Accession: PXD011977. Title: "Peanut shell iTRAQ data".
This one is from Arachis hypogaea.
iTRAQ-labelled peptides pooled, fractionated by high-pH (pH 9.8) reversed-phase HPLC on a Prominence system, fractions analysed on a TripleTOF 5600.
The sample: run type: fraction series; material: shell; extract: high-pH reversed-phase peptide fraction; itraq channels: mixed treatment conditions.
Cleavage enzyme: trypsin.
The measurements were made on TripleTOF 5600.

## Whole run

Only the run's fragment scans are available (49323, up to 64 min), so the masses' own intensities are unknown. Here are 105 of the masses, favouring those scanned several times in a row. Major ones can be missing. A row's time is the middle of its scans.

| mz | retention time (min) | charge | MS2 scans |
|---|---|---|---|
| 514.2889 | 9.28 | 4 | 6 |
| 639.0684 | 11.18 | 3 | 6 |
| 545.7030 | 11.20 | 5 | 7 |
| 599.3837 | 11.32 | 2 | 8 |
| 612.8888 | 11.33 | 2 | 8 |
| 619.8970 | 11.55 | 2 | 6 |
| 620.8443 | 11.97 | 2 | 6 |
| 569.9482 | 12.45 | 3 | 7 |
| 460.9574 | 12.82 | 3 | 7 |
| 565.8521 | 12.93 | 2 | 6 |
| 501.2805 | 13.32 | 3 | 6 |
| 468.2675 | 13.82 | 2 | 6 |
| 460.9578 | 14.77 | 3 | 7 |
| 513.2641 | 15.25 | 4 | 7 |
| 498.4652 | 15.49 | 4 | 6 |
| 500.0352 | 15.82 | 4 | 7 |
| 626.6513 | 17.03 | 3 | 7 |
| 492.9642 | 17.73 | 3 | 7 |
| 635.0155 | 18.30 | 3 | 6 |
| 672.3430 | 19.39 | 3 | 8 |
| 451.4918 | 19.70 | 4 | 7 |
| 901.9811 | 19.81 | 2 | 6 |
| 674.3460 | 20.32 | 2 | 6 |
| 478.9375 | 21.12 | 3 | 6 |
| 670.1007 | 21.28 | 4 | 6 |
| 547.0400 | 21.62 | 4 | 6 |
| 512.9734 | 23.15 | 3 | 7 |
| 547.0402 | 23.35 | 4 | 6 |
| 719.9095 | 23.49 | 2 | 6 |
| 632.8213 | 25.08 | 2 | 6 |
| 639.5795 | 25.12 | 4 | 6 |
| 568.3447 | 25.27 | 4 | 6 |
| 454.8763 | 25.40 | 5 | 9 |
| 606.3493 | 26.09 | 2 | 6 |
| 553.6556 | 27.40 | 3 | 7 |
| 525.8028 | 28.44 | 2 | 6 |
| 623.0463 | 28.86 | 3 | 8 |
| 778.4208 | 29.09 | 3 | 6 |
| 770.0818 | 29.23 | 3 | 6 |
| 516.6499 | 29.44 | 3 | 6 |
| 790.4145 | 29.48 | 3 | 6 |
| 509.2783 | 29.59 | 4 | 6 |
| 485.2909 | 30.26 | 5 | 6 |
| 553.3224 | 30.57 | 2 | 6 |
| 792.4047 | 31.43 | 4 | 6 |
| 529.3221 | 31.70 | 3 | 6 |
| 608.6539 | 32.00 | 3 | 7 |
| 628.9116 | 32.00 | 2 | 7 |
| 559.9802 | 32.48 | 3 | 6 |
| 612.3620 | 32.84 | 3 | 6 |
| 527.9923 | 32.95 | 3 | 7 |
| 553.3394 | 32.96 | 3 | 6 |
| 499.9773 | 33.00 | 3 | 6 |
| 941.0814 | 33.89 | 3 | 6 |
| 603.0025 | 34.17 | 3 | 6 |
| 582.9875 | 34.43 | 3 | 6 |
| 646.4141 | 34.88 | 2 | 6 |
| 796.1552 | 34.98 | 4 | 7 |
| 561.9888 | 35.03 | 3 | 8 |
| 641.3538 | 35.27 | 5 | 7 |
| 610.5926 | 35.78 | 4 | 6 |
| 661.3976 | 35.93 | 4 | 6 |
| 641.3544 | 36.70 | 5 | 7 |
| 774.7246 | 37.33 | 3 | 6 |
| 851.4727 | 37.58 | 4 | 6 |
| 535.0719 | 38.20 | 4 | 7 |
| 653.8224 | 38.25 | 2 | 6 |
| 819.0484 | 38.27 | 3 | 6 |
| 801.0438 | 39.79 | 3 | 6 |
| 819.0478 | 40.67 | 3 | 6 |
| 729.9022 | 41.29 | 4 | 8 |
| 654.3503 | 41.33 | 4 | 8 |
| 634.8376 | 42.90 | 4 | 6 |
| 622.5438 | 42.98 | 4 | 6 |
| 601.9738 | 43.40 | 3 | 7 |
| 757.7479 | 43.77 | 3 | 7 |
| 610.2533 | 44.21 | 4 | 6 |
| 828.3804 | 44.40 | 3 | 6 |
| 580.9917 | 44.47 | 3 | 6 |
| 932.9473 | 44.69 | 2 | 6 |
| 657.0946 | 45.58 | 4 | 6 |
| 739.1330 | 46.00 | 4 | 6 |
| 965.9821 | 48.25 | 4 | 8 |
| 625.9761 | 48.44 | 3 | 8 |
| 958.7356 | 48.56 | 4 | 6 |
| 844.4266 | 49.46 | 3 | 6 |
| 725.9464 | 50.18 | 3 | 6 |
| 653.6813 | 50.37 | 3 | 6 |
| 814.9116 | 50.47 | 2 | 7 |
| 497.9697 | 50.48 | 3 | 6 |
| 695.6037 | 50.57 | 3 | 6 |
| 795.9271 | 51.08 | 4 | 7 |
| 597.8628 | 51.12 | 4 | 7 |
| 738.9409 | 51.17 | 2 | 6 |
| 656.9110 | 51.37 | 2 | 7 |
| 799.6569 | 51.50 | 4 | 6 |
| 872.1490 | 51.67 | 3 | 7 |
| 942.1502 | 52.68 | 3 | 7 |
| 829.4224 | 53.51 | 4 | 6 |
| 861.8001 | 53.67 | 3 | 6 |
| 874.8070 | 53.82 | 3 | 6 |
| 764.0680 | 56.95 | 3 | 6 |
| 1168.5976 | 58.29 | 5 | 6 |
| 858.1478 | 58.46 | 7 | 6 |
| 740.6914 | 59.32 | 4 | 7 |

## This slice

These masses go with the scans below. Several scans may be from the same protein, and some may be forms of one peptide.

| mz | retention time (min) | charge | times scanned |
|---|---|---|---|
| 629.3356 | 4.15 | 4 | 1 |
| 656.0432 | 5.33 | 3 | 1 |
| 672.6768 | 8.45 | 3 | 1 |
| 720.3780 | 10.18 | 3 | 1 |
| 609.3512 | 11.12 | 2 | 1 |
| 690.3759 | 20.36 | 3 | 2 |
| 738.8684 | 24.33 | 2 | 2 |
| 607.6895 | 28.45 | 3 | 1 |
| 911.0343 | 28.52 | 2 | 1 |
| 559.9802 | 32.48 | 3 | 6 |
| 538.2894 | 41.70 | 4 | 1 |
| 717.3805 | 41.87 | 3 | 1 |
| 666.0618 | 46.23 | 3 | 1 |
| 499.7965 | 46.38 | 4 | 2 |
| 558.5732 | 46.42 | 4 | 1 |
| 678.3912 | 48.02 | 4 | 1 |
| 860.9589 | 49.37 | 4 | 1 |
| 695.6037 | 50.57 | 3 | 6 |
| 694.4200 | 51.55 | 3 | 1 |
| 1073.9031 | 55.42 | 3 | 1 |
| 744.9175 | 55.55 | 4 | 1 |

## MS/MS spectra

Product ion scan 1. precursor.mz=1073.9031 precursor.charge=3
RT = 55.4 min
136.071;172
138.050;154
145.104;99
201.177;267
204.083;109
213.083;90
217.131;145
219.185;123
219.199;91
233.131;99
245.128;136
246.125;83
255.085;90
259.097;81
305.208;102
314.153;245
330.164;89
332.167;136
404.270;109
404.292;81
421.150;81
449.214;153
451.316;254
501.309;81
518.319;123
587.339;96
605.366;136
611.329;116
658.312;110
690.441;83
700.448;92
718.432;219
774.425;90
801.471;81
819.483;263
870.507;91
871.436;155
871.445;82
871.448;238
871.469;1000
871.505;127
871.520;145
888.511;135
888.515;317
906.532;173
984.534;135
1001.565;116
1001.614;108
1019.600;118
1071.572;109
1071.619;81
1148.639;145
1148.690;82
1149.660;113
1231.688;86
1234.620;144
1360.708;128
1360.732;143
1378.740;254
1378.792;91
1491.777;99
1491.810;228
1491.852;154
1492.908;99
Best match: [iTRAQ8plex]-VNSLTSIETELPFSYYSLPYC[Carbamidomethyl]K[iTRAQ8plex] (0.99)
From: Transmembrane 9 superfamily member (Ahy_A03g015095, A0A445DZP6)
Annotated peaks: y1 +K[iTRAQ8plex] = 451.316 | y3 +YC[Carbamidomethyl] = 774.425 | y4 +P = 871.469 | y5 +L = 984.534 | y6 +S = 1071.572 | y7 +Y = 1234.620 | b2 +[iTRAQ8plex]-VN = 518.319 | b3 +S = 605.366 | b4 +L = 718.432 | b5 +T = 819.483 | b6 +S = 906.532 | b7 +I = 1019.600 | b8 +E = 1148.639 | b10 +TE = 1378.740 | b11 +L = 1491.810 | b3-H2O = 587.339 | b5-H2O = 801.471 | b6-H2O = 888.511 | b9-H2O = 1231.688 | b10-H2O = 1360.732 | a4 = 690.441 | PF-CO internal = 217.131 | PF internal = 245.128 | SIE internal = 330.164 | PYC[Carbamidomethyl] internal = 421.150

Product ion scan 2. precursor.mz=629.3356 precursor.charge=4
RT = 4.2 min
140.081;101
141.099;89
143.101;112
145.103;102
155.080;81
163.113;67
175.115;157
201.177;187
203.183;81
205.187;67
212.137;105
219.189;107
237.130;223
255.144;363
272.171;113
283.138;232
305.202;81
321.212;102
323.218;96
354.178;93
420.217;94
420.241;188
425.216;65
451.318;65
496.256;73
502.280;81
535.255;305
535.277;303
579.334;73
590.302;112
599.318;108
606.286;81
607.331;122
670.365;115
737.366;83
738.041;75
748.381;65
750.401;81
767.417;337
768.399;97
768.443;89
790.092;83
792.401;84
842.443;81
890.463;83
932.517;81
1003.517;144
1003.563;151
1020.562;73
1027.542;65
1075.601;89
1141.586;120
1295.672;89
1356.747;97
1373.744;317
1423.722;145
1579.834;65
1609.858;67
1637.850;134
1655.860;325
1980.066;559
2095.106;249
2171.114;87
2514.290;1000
Best match: [iTRAQ8plex]-DDAPRPGQPGQAPRPAGAGAAPR (0.99)
From: Myb/SANT-like domain-containing protein (Ahy_A10g048735, A0A445B5R6)
Annotated peaks: y2 +PR = 272.171 | y7 = 599.318 | y8 +A = 670.365 | y9 +P = 767.417 | y11 +PR = 1020.562 | y15 = 1373.744 | y18 +PGQ = 1655.860 | y21 +APR = 1980.066 | y22 +D = 2095.106 | b1 +[iTRAQ8plex]-D = 420.241 | b2 +D = 535.277 | b8 = 1141.586 | b10 +PG = 1295.672 | b11 +Q = 1423.722 | b21^3 = 748.381 | y2-NH3 = 255.144 | y9-NH3 = 750.401 | y11-NH3 = 1003.563 | y11-NH3^2 = 502.280 | b5-NH3 = 842.443 | PG internal = 155.080 | PGQ internal = 283.138 | PGQA internal = 354.178 | PAGAGA internal = 425.216 | PGQAPR internal = 607.331

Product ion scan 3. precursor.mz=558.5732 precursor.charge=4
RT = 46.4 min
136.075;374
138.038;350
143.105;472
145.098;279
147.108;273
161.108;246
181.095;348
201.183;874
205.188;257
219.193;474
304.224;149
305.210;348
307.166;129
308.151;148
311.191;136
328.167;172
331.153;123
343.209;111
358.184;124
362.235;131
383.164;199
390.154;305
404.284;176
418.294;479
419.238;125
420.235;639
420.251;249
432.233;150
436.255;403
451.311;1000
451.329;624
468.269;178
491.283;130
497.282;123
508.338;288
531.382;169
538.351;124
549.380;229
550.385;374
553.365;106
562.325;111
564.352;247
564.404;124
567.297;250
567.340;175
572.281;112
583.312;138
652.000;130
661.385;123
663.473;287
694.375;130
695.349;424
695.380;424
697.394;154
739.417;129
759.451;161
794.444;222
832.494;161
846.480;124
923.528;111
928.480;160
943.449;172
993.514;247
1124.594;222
Best match: [iTRAQ8plex]-DFQVQAMPTFVLVK[iTRAQ8plex] (0.99)
From: Thioredoxin domain-containing protein (Ahy_B04g073353, A0A444ZQC8)
Annotated peaks: y1 +K[iTRAQ8plex] = 451.311 | y2 +V = 550.385 | y3 +L = 663.473 | b1 +[iTRAQ8plex]-D = 420.235 | b2 +F = 567.297 | b3 +Q = 695.380 | b4 +V = 794.444 | b6 +QA = 993.514 | tag ion = 305.210

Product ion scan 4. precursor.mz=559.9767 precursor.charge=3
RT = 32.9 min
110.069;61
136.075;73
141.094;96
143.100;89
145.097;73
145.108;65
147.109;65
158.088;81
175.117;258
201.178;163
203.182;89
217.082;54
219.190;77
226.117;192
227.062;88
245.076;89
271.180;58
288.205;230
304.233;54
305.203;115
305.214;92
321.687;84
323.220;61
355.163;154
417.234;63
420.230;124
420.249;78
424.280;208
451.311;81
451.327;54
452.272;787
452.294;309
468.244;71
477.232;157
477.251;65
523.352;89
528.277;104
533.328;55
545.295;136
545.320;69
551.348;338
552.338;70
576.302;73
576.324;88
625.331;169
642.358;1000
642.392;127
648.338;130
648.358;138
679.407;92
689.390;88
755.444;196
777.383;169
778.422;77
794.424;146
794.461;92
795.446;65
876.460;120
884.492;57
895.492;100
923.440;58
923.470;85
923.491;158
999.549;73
Best match: [iTRAQ8plex]-FVQDELPQELR (0.99)
From: Sulfotransferase domain-containing protein (Ahy_A01g004075, A0A445EUR5)
Annotated peaks: y1 +R = 175.117 | y2 +L = 288.205 | y4 +QE = 545.295 | y5 +P = 642.358 | y5^2 = 321.687 | y6 +L = 755.444 | y7 +E = 884.492 | b1 +[iTRAQ8plex]-F = 452.272 | b2 +V = 551.348 | b3 +Q = 679.407 | b4 +D = 794.424 | b5 +E = 923.470 | y2-NH3 = 271.180 | y4-NH3 = 528.277 | y5-NH3 = 625.331 | a1 = 424.280 | a2 = 523.352 | DE-CO internal = 217.082 | PQ internal = 226.117 | DE internal = 245.076 | PQE internal = 355.163 | ELPQ internal = 468.244 | tag ion = 305.214

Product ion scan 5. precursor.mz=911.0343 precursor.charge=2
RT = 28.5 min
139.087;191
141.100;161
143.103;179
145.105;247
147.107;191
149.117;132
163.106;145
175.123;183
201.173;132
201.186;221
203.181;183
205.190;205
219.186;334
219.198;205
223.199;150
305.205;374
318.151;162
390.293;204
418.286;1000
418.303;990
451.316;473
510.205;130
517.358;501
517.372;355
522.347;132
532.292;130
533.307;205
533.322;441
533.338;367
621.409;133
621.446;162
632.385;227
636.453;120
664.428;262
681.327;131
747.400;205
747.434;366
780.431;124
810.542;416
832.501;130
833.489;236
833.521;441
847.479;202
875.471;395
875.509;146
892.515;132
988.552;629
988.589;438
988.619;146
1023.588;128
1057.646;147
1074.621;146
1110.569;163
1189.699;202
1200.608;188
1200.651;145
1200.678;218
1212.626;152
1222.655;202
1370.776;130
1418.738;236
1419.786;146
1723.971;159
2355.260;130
Best match: [iTRAQ8plex]-LDVDQLPDVAK[iTRAQ8plex] (0.99)
From: Thioredoxin domain-containing protein (Ahy_B04g073353, A0A444ZQC8)
Annotated peaks: y1 +K[iTRAQ8plex] = 451.316 | y2 +A = 522.347 | y3 +V = 621.409 | y5 +PD = 833.489 | y7 +QL = 1074.621 | b1 +[iTRAQ8plex]-L = 418.303 | b2 +D = 533.322 | b3 +V = 632.385 | b4 +D = 747.434 | b5 +Q = 875.471 | b6 +L = 988.552 | b8 +PD = 1200.651 | a1 = 390.293 | a5 = 847.479

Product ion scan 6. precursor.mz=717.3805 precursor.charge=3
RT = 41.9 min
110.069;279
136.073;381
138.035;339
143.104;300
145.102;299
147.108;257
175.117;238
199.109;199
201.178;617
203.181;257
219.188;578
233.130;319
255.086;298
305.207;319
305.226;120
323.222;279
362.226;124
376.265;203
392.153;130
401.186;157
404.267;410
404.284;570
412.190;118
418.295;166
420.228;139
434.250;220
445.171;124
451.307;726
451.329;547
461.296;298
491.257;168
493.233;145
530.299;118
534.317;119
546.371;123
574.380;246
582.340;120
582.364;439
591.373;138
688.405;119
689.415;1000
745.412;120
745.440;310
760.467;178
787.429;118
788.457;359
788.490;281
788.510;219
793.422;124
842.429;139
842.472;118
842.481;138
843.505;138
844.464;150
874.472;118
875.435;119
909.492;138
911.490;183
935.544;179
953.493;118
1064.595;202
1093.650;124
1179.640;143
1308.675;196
Best match: [iTRAQ8plex]-VGLDVFEDEPYMK[iTRAQ8plex] (0.99)
From: glycerate dehydrogenase (DS421_19g670680, A0A6B9VGE8)
Annotated peaks: y2 +MK[iTRAQ8plex] = 582.364 | y3 +Y = 745.412 | y4 +P = 842.472 | b1 +[iTRAQ8plex]-V = 404.284 | b2 +G = 461.296 | b3 +L = 574.380 | b4 +D = 689.415 | b5 +V = 788.490 | b6 +F = 935.544 | b7 +E = 1064.595 | b8 +D = 1179.640 | b9 +E = 1308.675 | y5-H2O = 953.493

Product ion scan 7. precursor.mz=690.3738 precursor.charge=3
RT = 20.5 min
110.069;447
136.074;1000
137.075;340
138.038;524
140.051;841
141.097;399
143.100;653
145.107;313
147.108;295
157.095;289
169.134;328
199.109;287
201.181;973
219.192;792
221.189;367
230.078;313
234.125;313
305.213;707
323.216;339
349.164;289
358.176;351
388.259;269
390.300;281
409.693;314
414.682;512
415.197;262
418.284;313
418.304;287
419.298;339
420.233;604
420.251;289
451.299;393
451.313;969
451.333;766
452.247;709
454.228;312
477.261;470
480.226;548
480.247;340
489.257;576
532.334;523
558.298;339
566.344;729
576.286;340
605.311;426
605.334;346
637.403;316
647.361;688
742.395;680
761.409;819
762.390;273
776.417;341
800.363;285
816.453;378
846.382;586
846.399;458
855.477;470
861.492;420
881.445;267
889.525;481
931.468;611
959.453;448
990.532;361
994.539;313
Best match: [iTRAQ8plex]-M[Oxidation]PVQLVSPEGEMK[iTRAQ8plex] (0.40); alternatively another sequence or form (0.60)
From: Probable 6-phosphogluconolactonase (Ahy_A08g037935, A0A445BSF3), if the peptide is right
Annotated peaks: y1 +K[iTRAQ8plex] = 451.313 | y9^2 = 647.361 | b1 +[iTRAQ8plex]-M[Oxidation] = 452.247 | b4 +PVQ = 776.417 | b5 +L = 889.525 | y6-NH3^2 = 489.257 | tag ion = 305.213

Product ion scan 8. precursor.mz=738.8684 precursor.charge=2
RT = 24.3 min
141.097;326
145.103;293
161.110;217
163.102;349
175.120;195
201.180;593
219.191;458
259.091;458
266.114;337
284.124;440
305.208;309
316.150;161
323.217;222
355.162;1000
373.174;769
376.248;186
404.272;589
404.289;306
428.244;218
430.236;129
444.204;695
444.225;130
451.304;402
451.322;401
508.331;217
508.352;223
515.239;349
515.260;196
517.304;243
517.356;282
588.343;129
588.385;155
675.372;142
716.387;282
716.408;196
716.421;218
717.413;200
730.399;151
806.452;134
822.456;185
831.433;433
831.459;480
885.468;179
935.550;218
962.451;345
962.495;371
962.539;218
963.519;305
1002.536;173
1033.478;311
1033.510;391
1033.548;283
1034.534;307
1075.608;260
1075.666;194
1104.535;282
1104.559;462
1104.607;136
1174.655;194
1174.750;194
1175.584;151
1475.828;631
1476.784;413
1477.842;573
Best match: [Acetyl]-ATSAAAMDGAAAASLR (0.90)
From: Pyridoxal phosphate homeostasis protein (Ahy_A04g021182, A0A445DJX5)
Annotated peaks: y1 +R = 175.120 | y5 = 517.304 | y6 +A = 588.343 | y8 +GA = 716.408 | y9 +D = 831.433 | y11 +AM = 1033.510 | y12 +A = 1104.535 | y13 +A = 1175.584 | b4 = 373.174 | b5 +A = 444.204 | b6 +A = 515.239 | b3-H2O = 284.124 | b4-H2O = 355.162

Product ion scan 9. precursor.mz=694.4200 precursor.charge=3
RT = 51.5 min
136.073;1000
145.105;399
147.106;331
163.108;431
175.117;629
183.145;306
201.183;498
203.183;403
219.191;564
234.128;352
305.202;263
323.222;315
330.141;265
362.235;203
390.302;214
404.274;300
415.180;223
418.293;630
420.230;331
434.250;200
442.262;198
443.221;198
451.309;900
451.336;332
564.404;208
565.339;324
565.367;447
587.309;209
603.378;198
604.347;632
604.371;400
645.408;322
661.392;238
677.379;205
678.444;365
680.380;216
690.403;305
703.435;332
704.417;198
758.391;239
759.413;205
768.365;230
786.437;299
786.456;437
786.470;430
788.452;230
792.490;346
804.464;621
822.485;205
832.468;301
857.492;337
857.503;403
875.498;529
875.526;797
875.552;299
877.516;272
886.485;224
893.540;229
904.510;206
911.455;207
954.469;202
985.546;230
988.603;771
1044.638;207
Best match: [iTRAQ8plex]-LGEVTALVTTNLNK[iTRAQ8plex] (0.99)
From: Ribonucleoside-diphosphate reductase (Ahy_B03g063582, A0A444ZXS7)
Annotated peaks: y2 +NK[iTRAQ8plex] = 565.367 | y3 +L = 678.444 | y4 +N = 792.490 | y5 +T = 893.540 | y13^2 = 832.468 | b1 +[iTRAQ8plex]-L = 418.293 | b3 +GE = 604.371 | b4 +V = 703.435 | b5 +T = 804.464 | b6 +A = 875.526 | b7 +L = 988.603 | b5-H2O = 786.470 | b6-H2O = 857.503 | a1 = 390.302

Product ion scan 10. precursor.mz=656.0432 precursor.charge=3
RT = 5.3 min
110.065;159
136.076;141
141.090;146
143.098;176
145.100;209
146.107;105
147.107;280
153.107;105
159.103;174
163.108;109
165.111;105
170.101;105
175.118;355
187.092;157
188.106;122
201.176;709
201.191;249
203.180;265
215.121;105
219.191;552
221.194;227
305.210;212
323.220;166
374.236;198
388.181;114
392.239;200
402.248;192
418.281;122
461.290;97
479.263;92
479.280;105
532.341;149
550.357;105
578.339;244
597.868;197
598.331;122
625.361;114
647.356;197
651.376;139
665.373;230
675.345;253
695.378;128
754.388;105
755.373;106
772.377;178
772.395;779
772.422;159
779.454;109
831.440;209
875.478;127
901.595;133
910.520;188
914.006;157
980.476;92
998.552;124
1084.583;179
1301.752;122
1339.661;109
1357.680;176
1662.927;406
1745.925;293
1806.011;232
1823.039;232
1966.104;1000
Best match: [iTRAQ8plex]-SSVSPK[iTRAQ8plex]PSGENLR (0.99)
From: Eukaryotic translation initiation factor 5B (Ahy_A09g041678, A0A445BDH9)
Annotated peaks: y1 +R = 175.118 | y3 +NL = 402.248 | y6 +SGE = 675.345 | y7 +P = 772.395 | y9 +PK[iTRAQ8plex] = 1301.752 | y9^2 = 651.376 | b1 +[iTRAQ8plex]-S = 392.239 | b2 +S = 479.280 | b3 +V = 578.339 | b4 +S = 665.373 | b6^2 +PK[iTRAQ8plex] = 597.868 | y7-H2O = 754.388 | y7-NH3 = 755.373 | b4-H2O = 647.356 | b11-NH3^2 = 831.440 | a3 = 550.357 | p = 1966.104 | tag ion = 305.210

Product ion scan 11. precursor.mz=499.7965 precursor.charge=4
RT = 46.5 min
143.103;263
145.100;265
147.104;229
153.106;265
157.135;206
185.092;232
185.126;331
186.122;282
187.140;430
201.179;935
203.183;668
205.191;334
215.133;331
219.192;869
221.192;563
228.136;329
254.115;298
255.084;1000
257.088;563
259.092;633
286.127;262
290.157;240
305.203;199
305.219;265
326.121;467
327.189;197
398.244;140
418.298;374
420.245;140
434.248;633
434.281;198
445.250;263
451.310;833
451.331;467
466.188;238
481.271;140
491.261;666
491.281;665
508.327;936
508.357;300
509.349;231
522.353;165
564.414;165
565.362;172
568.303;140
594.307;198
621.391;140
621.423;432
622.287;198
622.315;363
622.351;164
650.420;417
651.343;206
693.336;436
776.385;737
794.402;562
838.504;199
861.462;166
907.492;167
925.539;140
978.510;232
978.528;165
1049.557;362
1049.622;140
Best match: [iTRAQ8plex]-EGMATLAALNVLGK[iTRAQ8plex] (0.99)
From: glycerate dehydrogenase (DS421_19g670680, A0A6B9VGE8)
Annotated peaks: y1 +K[iTRAQ8plex] = 451.310 | y3 +LG = 621.423 | b1 +[iTRAQ8plex]-E = 434.248 | b2 +G = 491.281 | b3 +M = 622.315 | b5 +AT = 794.402 | b6 +L = 907.492 | b7 +A = 978.528 | b8 +A = 1049.557 | b5-H2O = 776.385

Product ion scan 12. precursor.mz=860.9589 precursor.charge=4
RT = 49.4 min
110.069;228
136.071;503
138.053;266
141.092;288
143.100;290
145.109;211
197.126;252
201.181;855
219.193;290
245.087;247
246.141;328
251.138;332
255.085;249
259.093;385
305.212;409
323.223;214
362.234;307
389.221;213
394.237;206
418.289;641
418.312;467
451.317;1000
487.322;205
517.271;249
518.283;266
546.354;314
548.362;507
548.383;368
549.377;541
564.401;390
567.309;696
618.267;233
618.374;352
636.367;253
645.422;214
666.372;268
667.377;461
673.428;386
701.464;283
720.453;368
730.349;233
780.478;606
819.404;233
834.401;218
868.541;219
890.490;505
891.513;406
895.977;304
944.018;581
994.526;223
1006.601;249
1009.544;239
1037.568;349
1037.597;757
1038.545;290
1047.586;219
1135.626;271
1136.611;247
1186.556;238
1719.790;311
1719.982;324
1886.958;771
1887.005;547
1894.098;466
Best match: [iTRAQ8plex]-IQWTGFPVGYTPPGSNDDYIINHLK[iTRAQ8plex] (0.90)
From: Transmembrane 9 superfamily member (Ahy_A03g015095, A0A445DZP6)
Annotated peaks: y1 +K[iTRAQ8plex] = 451.317 | y2 +L = 564.401 | y3 +H = 701.464 | y14 = 1887.005 | y14^2 = 944.018 | y15^2 +T = 994.526 | b1 +[iTRAQ8plex]-I = 418.289 | b2 +Q = 546.354 | b5 +WTG = 890.490 | b6 +F = 1037.568 | imm. H = 110.069 | tag ion = 305.212

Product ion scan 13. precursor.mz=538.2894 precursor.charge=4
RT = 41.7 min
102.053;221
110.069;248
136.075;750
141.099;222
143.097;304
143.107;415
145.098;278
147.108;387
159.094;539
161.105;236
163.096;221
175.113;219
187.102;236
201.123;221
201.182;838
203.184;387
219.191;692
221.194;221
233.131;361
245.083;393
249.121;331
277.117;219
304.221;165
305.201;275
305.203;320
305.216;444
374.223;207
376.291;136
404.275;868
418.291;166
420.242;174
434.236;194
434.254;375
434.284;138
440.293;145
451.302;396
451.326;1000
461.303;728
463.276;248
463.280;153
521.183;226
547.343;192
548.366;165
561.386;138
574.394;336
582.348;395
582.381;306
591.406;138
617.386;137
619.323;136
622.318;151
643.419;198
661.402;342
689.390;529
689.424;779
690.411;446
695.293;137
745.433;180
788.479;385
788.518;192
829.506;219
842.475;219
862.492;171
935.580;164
Same neutral mass as scan 6, in a different charge state and at about the same time. Recurring here: scan 6's b1, b2, b3, b4, b5 and y4.
Best match: [iTRAQ8plex]-VGLDVFEDEPYMK[iTRAQ8plex] (0.99)
From: glycerate dehydrogenase (DS421_19g670680, A0A6B9VGE8)
Annotated peaks: y1 +K[iTRAQ8plex] = 451.326 | y2 +M = 582.348 | y3 +Y = 745.433 | y4 +P = 842.475 | b1 +[iTRAQ8plex]-V = 404.275 | b2 +G = 461.303 | b3 +L = 574.394 | b4 +D = 689.424 | b5 +V = 788.479 | y1-NH3 = 434.284 | a1 = 376.291 | imm. Y = 136.075

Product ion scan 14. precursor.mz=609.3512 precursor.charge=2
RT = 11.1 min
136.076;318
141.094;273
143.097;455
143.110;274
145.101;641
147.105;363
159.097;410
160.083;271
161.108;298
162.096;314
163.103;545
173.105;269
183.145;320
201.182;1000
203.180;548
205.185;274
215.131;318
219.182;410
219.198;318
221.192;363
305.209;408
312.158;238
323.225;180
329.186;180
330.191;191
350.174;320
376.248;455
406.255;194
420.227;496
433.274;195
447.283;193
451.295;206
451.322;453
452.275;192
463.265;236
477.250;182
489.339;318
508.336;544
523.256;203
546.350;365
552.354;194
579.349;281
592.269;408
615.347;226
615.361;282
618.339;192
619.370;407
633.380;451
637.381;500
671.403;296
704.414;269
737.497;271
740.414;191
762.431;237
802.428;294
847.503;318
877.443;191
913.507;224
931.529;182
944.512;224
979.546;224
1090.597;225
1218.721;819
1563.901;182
Best match: none found

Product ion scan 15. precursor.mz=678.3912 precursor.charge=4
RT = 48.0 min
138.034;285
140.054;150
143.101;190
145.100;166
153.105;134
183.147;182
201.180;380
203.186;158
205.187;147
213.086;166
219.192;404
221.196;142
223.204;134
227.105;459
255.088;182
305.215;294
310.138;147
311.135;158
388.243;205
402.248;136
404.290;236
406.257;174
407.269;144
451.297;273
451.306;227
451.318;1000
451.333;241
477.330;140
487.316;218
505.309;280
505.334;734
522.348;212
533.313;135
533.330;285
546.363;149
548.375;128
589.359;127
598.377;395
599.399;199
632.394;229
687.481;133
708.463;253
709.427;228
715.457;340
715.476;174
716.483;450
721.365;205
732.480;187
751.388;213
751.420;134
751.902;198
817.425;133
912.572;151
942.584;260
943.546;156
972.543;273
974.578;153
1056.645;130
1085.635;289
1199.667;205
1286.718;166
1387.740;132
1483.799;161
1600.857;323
Best match: [iTRAQ8plex]-RDEAPVINSTNVFAALGSLK[iTRAQ8plex] (0.90)
From: Uncharacterized protein (Ahy_A01g000346, A0A445EJZ3)
Annotated peaks: y1 +K[iTRAQ8plex] = 451.318 | y4 +GSL = 708.463 | b6 = 972.543 | b7 +I = 1085.635 | b8 +N = 1199.667 | b9 +S = 1286.718 | b10 +T = 1387.740 | b11^2 +N = 751.388 | b12 +V = 1600.857 | b11-H2O = 1483.799 | tag ion = 305.215

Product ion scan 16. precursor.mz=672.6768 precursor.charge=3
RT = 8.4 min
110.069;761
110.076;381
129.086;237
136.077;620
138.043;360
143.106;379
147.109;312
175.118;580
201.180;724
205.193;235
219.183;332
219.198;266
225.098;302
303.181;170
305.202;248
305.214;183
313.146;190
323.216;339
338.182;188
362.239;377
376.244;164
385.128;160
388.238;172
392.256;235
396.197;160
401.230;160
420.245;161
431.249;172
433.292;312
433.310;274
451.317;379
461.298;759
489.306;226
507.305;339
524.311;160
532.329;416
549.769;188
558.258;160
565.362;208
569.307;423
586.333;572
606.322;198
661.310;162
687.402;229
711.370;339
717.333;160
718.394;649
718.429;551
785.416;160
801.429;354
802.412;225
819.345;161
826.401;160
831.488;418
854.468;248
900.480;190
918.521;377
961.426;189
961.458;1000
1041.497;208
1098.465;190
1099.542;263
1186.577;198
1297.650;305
Best match: [iTRAQ8plex]-GVAADISHC[Carbamidomethyl]NTPSQVR (0.99)
From: malate dehydrogenase (Ahy_A10g051204, A0A445BC02)
Annotated peaks: y1 +R = 175.118 | y5 = 586.333 | y7 +NT = 801.429 | y8 +C[Carbamidomethyl] = 961.458 | y9^2 +H = 549.769 | b1 +[iTRAQ8plex]-G = 362.239 | b2 +V = 461.298 | b3 +A = 532.329 | b5 +AD = 718.394 | b6 +I = 831.488 | b7 +S = 918.521 | y2-NH3^2 = 129.086 | y5-NH3 = 569.307 | a2 = 433.310 | ISH internal = 338.182 | SHC[Carbamidomethyl] internal = 385.128 | imm. H = 110.069 | tag ion = 305.214

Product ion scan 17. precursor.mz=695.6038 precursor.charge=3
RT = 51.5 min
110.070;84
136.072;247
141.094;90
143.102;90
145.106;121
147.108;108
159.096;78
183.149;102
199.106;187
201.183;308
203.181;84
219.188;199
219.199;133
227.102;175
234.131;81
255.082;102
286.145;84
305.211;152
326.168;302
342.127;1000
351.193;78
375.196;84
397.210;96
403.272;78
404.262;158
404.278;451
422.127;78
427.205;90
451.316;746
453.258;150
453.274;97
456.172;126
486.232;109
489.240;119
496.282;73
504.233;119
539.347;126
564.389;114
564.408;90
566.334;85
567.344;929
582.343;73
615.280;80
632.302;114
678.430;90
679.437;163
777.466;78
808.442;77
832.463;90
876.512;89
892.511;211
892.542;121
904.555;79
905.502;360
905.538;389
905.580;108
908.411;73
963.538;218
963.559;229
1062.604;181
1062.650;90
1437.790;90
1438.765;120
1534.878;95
Best match: no peptide assigned

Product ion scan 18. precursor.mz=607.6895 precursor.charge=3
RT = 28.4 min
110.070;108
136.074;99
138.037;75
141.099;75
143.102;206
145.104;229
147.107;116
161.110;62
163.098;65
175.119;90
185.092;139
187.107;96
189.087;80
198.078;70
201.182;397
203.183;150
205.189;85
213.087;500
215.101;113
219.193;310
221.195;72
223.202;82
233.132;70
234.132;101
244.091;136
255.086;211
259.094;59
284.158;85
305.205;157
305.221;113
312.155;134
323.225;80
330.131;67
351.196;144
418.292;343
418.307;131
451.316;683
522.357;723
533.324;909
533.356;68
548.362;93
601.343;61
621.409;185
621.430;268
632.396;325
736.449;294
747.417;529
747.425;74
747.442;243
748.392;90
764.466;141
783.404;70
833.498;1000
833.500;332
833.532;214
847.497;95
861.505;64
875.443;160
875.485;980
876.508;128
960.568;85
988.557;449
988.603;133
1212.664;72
The same neutral mass as scan 5, at another charge and at about the same time. Shared peaks include that scan's b2, b3, b4, b5, b6, y1, y2 and y5.
Best match: [iTRAQ8plex]-LDVDQLPDVAK[iTRAQ8plex] (0.99)
From: Thioredoxin domain-containing protein (Ahy_B04g073353, A0A444ZQC8)
Annotated peaks: y1 +K[iTRAQ8plex] = 451.316 | y2 +A = 522.357 | y3 +V = 621.430 | y4 +D = 736.449 | y5 +P = 833.500 | b1 +[iTRAQ8plex]-L = 418.292 | b2 +D = 533.324 | b3 +V = 632.396 | b4 +D = 747.417 | b5 +Q = 875.485 | b6 +L = 988.557 | a6 = 960.568 | PD-CO internal = 185.092 | DV-CO internal = 187.107 | PD internal = 213.087 | DV internal = 215.101 | DQ internal = 244.091 | PDV internal = 312.155 | DVD internal = 330.131

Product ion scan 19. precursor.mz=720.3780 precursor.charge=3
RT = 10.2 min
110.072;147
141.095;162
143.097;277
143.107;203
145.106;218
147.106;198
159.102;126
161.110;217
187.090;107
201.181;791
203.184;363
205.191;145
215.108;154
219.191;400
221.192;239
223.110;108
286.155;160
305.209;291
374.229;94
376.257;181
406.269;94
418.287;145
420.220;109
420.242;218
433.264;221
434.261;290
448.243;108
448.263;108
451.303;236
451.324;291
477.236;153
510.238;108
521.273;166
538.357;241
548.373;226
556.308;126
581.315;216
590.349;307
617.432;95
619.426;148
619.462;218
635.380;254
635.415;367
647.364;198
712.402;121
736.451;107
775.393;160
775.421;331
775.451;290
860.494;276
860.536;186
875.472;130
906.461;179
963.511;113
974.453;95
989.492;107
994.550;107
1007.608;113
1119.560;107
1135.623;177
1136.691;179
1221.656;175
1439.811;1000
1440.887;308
Best match: [iTRAQ8plex]-N[Deamidated]GLGQMTGGGASSTPSK[iTRAQ8plex] (0.99)
From: Mitochondrial import receptor subunit TOM20 (Ahy_A10g050602, A0A445B9X9)
Annotated peaks: y1 +K[iTRAQ8plex] = 451.324 | y2 +S = 538.357 | y3 +P = 635.415 | y4 +T = 736.451 | b1 +[iTRAQ8plex]-N[Deamidated] = 420.242 | b3 +GL = 590.349 | b4 +G = 647.364 | b5 +Q = 775.421 | b6 +M = 906.461 | b7-H2O = 989.492

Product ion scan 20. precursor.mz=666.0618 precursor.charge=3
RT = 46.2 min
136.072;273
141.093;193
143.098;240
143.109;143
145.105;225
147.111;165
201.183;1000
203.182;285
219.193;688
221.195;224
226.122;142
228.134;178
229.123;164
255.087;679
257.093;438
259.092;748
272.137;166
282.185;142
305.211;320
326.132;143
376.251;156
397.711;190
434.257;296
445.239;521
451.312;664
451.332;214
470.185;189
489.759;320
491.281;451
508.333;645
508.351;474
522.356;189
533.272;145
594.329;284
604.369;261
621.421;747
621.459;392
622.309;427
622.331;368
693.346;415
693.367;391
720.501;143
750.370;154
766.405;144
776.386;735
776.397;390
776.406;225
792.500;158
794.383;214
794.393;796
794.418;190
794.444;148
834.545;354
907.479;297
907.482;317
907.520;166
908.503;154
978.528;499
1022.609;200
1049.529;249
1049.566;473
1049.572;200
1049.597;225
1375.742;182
The same neutral mass as scan 11, at another charge and at about the same time. Recurring here: scan 11's b2, b3, b5, b6, b7, b8, y1 and y3.
Best match: [iTRAQ8plex]-EGMATLAALNVLGK[iTRAQ8plex] (0.99)
From: glycerate dehydrogenase (DS421_19g670680, A0A6B9VGE8)
Annotated peaks: y1 +K[iTRAQ8plex] = 451.312 | y2 +G = 508.333 | y3 +L = 621.421 | y4 +V = 720.501 | y5 +N = 834.545 | b1 +[iTRAQ8plex]-E = 434.257 | b2 +G = 491.281 | b3 +M = 622.309 | b4 +A = 693.346 | b5 +T = 794.393 | b6 +L = 907.482 | b7 +A = 978.528 | b8 +A = 1049.566 | b11 +LNV = 1375.742 | b5-H2O = 776.386 | a3 = 594.329 | a5 = 766.405 | tag ion = 305.211

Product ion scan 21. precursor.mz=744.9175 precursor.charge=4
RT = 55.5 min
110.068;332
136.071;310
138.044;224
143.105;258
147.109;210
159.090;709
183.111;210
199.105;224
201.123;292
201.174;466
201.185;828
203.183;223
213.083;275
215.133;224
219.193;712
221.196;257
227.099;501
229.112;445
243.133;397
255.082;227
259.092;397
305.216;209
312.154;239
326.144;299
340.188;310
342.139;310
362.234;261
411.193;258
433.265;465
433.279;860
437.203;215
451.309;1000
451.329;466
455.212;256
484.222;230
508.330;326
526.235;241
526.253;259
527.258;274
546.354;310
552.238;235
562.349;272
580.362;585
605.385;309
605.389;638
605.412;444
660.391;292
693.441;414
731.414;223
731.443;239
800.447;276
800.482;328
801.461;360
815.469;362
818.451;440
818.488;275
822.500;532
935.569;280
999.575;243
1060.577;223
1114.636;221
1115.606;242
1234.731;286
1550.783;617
Best match: [iTRAQ8plex]-QLNASLEEVDPEIADIIELEK[iTRAQ8plex] (0.99)
From: Serine hydroxymethyltransferase (Ahy_Scaffold1g107467, A0A444WW04)
Annotated peaks: y2 +EK[iTRAQ8plex] = 580.362 | y3 +L = 693.441 | y4 +E = 822.500 | y5 +I = 935.569 | y8 +ADI = 1234.731 | b1 +[iTRAQ8plex]-Q = 433.265 | b2 +L = 546.354 | b3 +N = 660.391 | b4 +A = 731.443 | b7 +SLE = 1060.577 | y2-H2O = 562.349 | b5-H2O = 800.447

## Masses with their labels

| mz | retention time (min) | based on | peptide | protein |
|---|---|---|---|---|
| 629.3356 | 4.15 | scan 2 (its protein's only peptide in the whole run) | [iTRAQ8plex]-DDAPRPGQPGQAPRPAGAGAAPR | Myb/SANT-like domain-containing protein (A0A445B5R6) (rests on one peptide) |
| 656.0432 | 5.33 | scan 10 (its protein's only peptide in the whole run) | [iTRAQ8plex]-SSVSPK[iTRAQ8plex]PSGENLR | Eukaryotic translation initiation factor 5B (A0A445BDH9) (rests on one peptide) |
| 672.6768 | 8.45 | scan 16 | [iTRAQ8plex]-GVAADISHC[Carbamidomethyl]NTPSQVR | malate dehydrogenase (A0A445BC02) |
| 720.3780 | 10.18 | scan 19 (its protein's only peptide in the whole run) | [iTRAQ8plex]-N[Deamidated]GLGQMTGGGASSTPSK[iTRAQ8plex] | Mitochondrial import receptor subunit TOM20 (A0A445B9X9) (rests on one peptide) |
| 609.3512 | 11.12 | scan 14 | unknown | - |
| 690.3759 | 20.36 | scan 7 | [iTRAQ8plex]-M[Oxidation]PVQLVSPEGEMK[iTRAQ8plex] (only a guess) | Probable 6-phosphogluconolactonase (A0A445BSF3), if the peptide is right |
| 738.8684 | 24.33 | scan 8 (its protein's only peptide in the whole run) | [Acetyl]-ATSAAAMDGAAAASLR | Pyridoxal phosphate homeostasis protein (A0A445DJX5) (rests on one peptide) |
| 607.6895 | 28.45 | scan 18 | [iTRAQ8plex]-LDVDQLPDVAK[iTRAQ8plex] | Thioredoxin domain-containing protein (A0A444ZQC8) |
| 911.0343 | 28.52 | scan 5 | [iTRAQ8plex]-LDVDQLPDVAK[iTRAQ8plex] | Thioredoxin domain-containing protein (A0A444ZQC8) |
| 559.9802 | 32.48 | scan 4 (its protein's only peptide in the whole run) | [iTRAQ8plex]-FVQDELPQELR | Sulfotransferase domain-containing protein (A0A445EUR5) (rests on one peptide) |
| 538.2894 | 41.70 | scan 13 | [iTRAQ8plex]-VGLDVFEDEPYMK[iTRAQ8plex] | glycerate dehydrogenase (A0A6B9VGE8) |
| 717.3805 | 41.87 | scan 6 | [iTRAQ8plex]-VGLDVFEDEPYMK[iTRAQ8plex] | glycerate dehydrogenase (A0A6B9VGE8) |
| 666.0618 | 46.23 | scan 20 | [iTRAQ8plex]-EGMATLAALNVLGK[iTRAQ8plex] | glycerate dehydrogenase (A0A6B9VGE8) |
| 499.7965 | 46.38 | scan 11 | [iTRAQ8plex]-EGMATLAALNVLGK[iTRAQ8plex] | glycerate dehydrogenase (A0A6B9VGE8) |
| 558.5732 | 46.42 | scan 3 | [iTRAQ8plex]-DFQVQAMPTFVLVK[iTRAQ8plex] | Thioredoxin domain-containing protein (A0A444ZQC8) |
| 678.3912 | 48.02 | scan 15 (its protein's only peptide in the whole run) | [iTRAQ8plex]-RDEAPVINSTNVFAALGSLK[iTRAQ8plex] | Uncharacterized protein (A0A445EJZ3) (rests on one peptide) |
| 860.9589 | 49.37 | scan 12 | [iTRAQ8plex]-IQWTGFPVGYTPPGSNDDYIINHLK[iTRAQ8plex] | Transmembrane 9 superfamily member (A0A445DZP6) |
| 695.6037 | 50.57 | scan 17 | unknown | - |
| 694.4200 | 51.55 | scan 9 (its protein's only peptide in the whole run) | [iTRAQ8plex]-LGEVTALVTTNLNK[iTRAQ8plex] | Ribonucleoside-diphosphate reductase (A0A444ZXS7) (rests on one peptide) |
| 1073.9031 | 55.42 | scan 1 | [iTRAQ8plex]-VNSLTSIETELPFSYYSLPYC[Carbamidomethyl]K[iTRAQ8plex] | Transmembrane 9 superfamily member (A0A445DZP6) |
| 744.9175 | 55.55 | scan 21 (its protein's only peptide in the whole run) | [iTRAQ8plex]-QLNASLEEVDPEIADIIELEK[iTRAQ8plex] | Serine hydroxymethyltransferase (A0A444WW04) (rests on one peptide) |

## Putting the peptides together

- Scans 1 and 12: 2 peptides of Transmembrane 9 superfamily member (Ahy_A03g015095, A0A445DZP6). These scans cover residues 114-135 and 217-241 of its 725 residues.
- Scans 3, 5 and 18: 2 peptides of Thioredoxin domain-containing protein (Ahy_B04g073353, A0A444ZQC8). These scans cover residues 85-109 of its 134 residues.
- Scans 6, 11, 13 and 20: 2 peptides of glycerate dehydrogenase (DS421_19g670680, A0A6B9VGE8). These scans cover residues 696-708 and 732-745 of its 788 residues.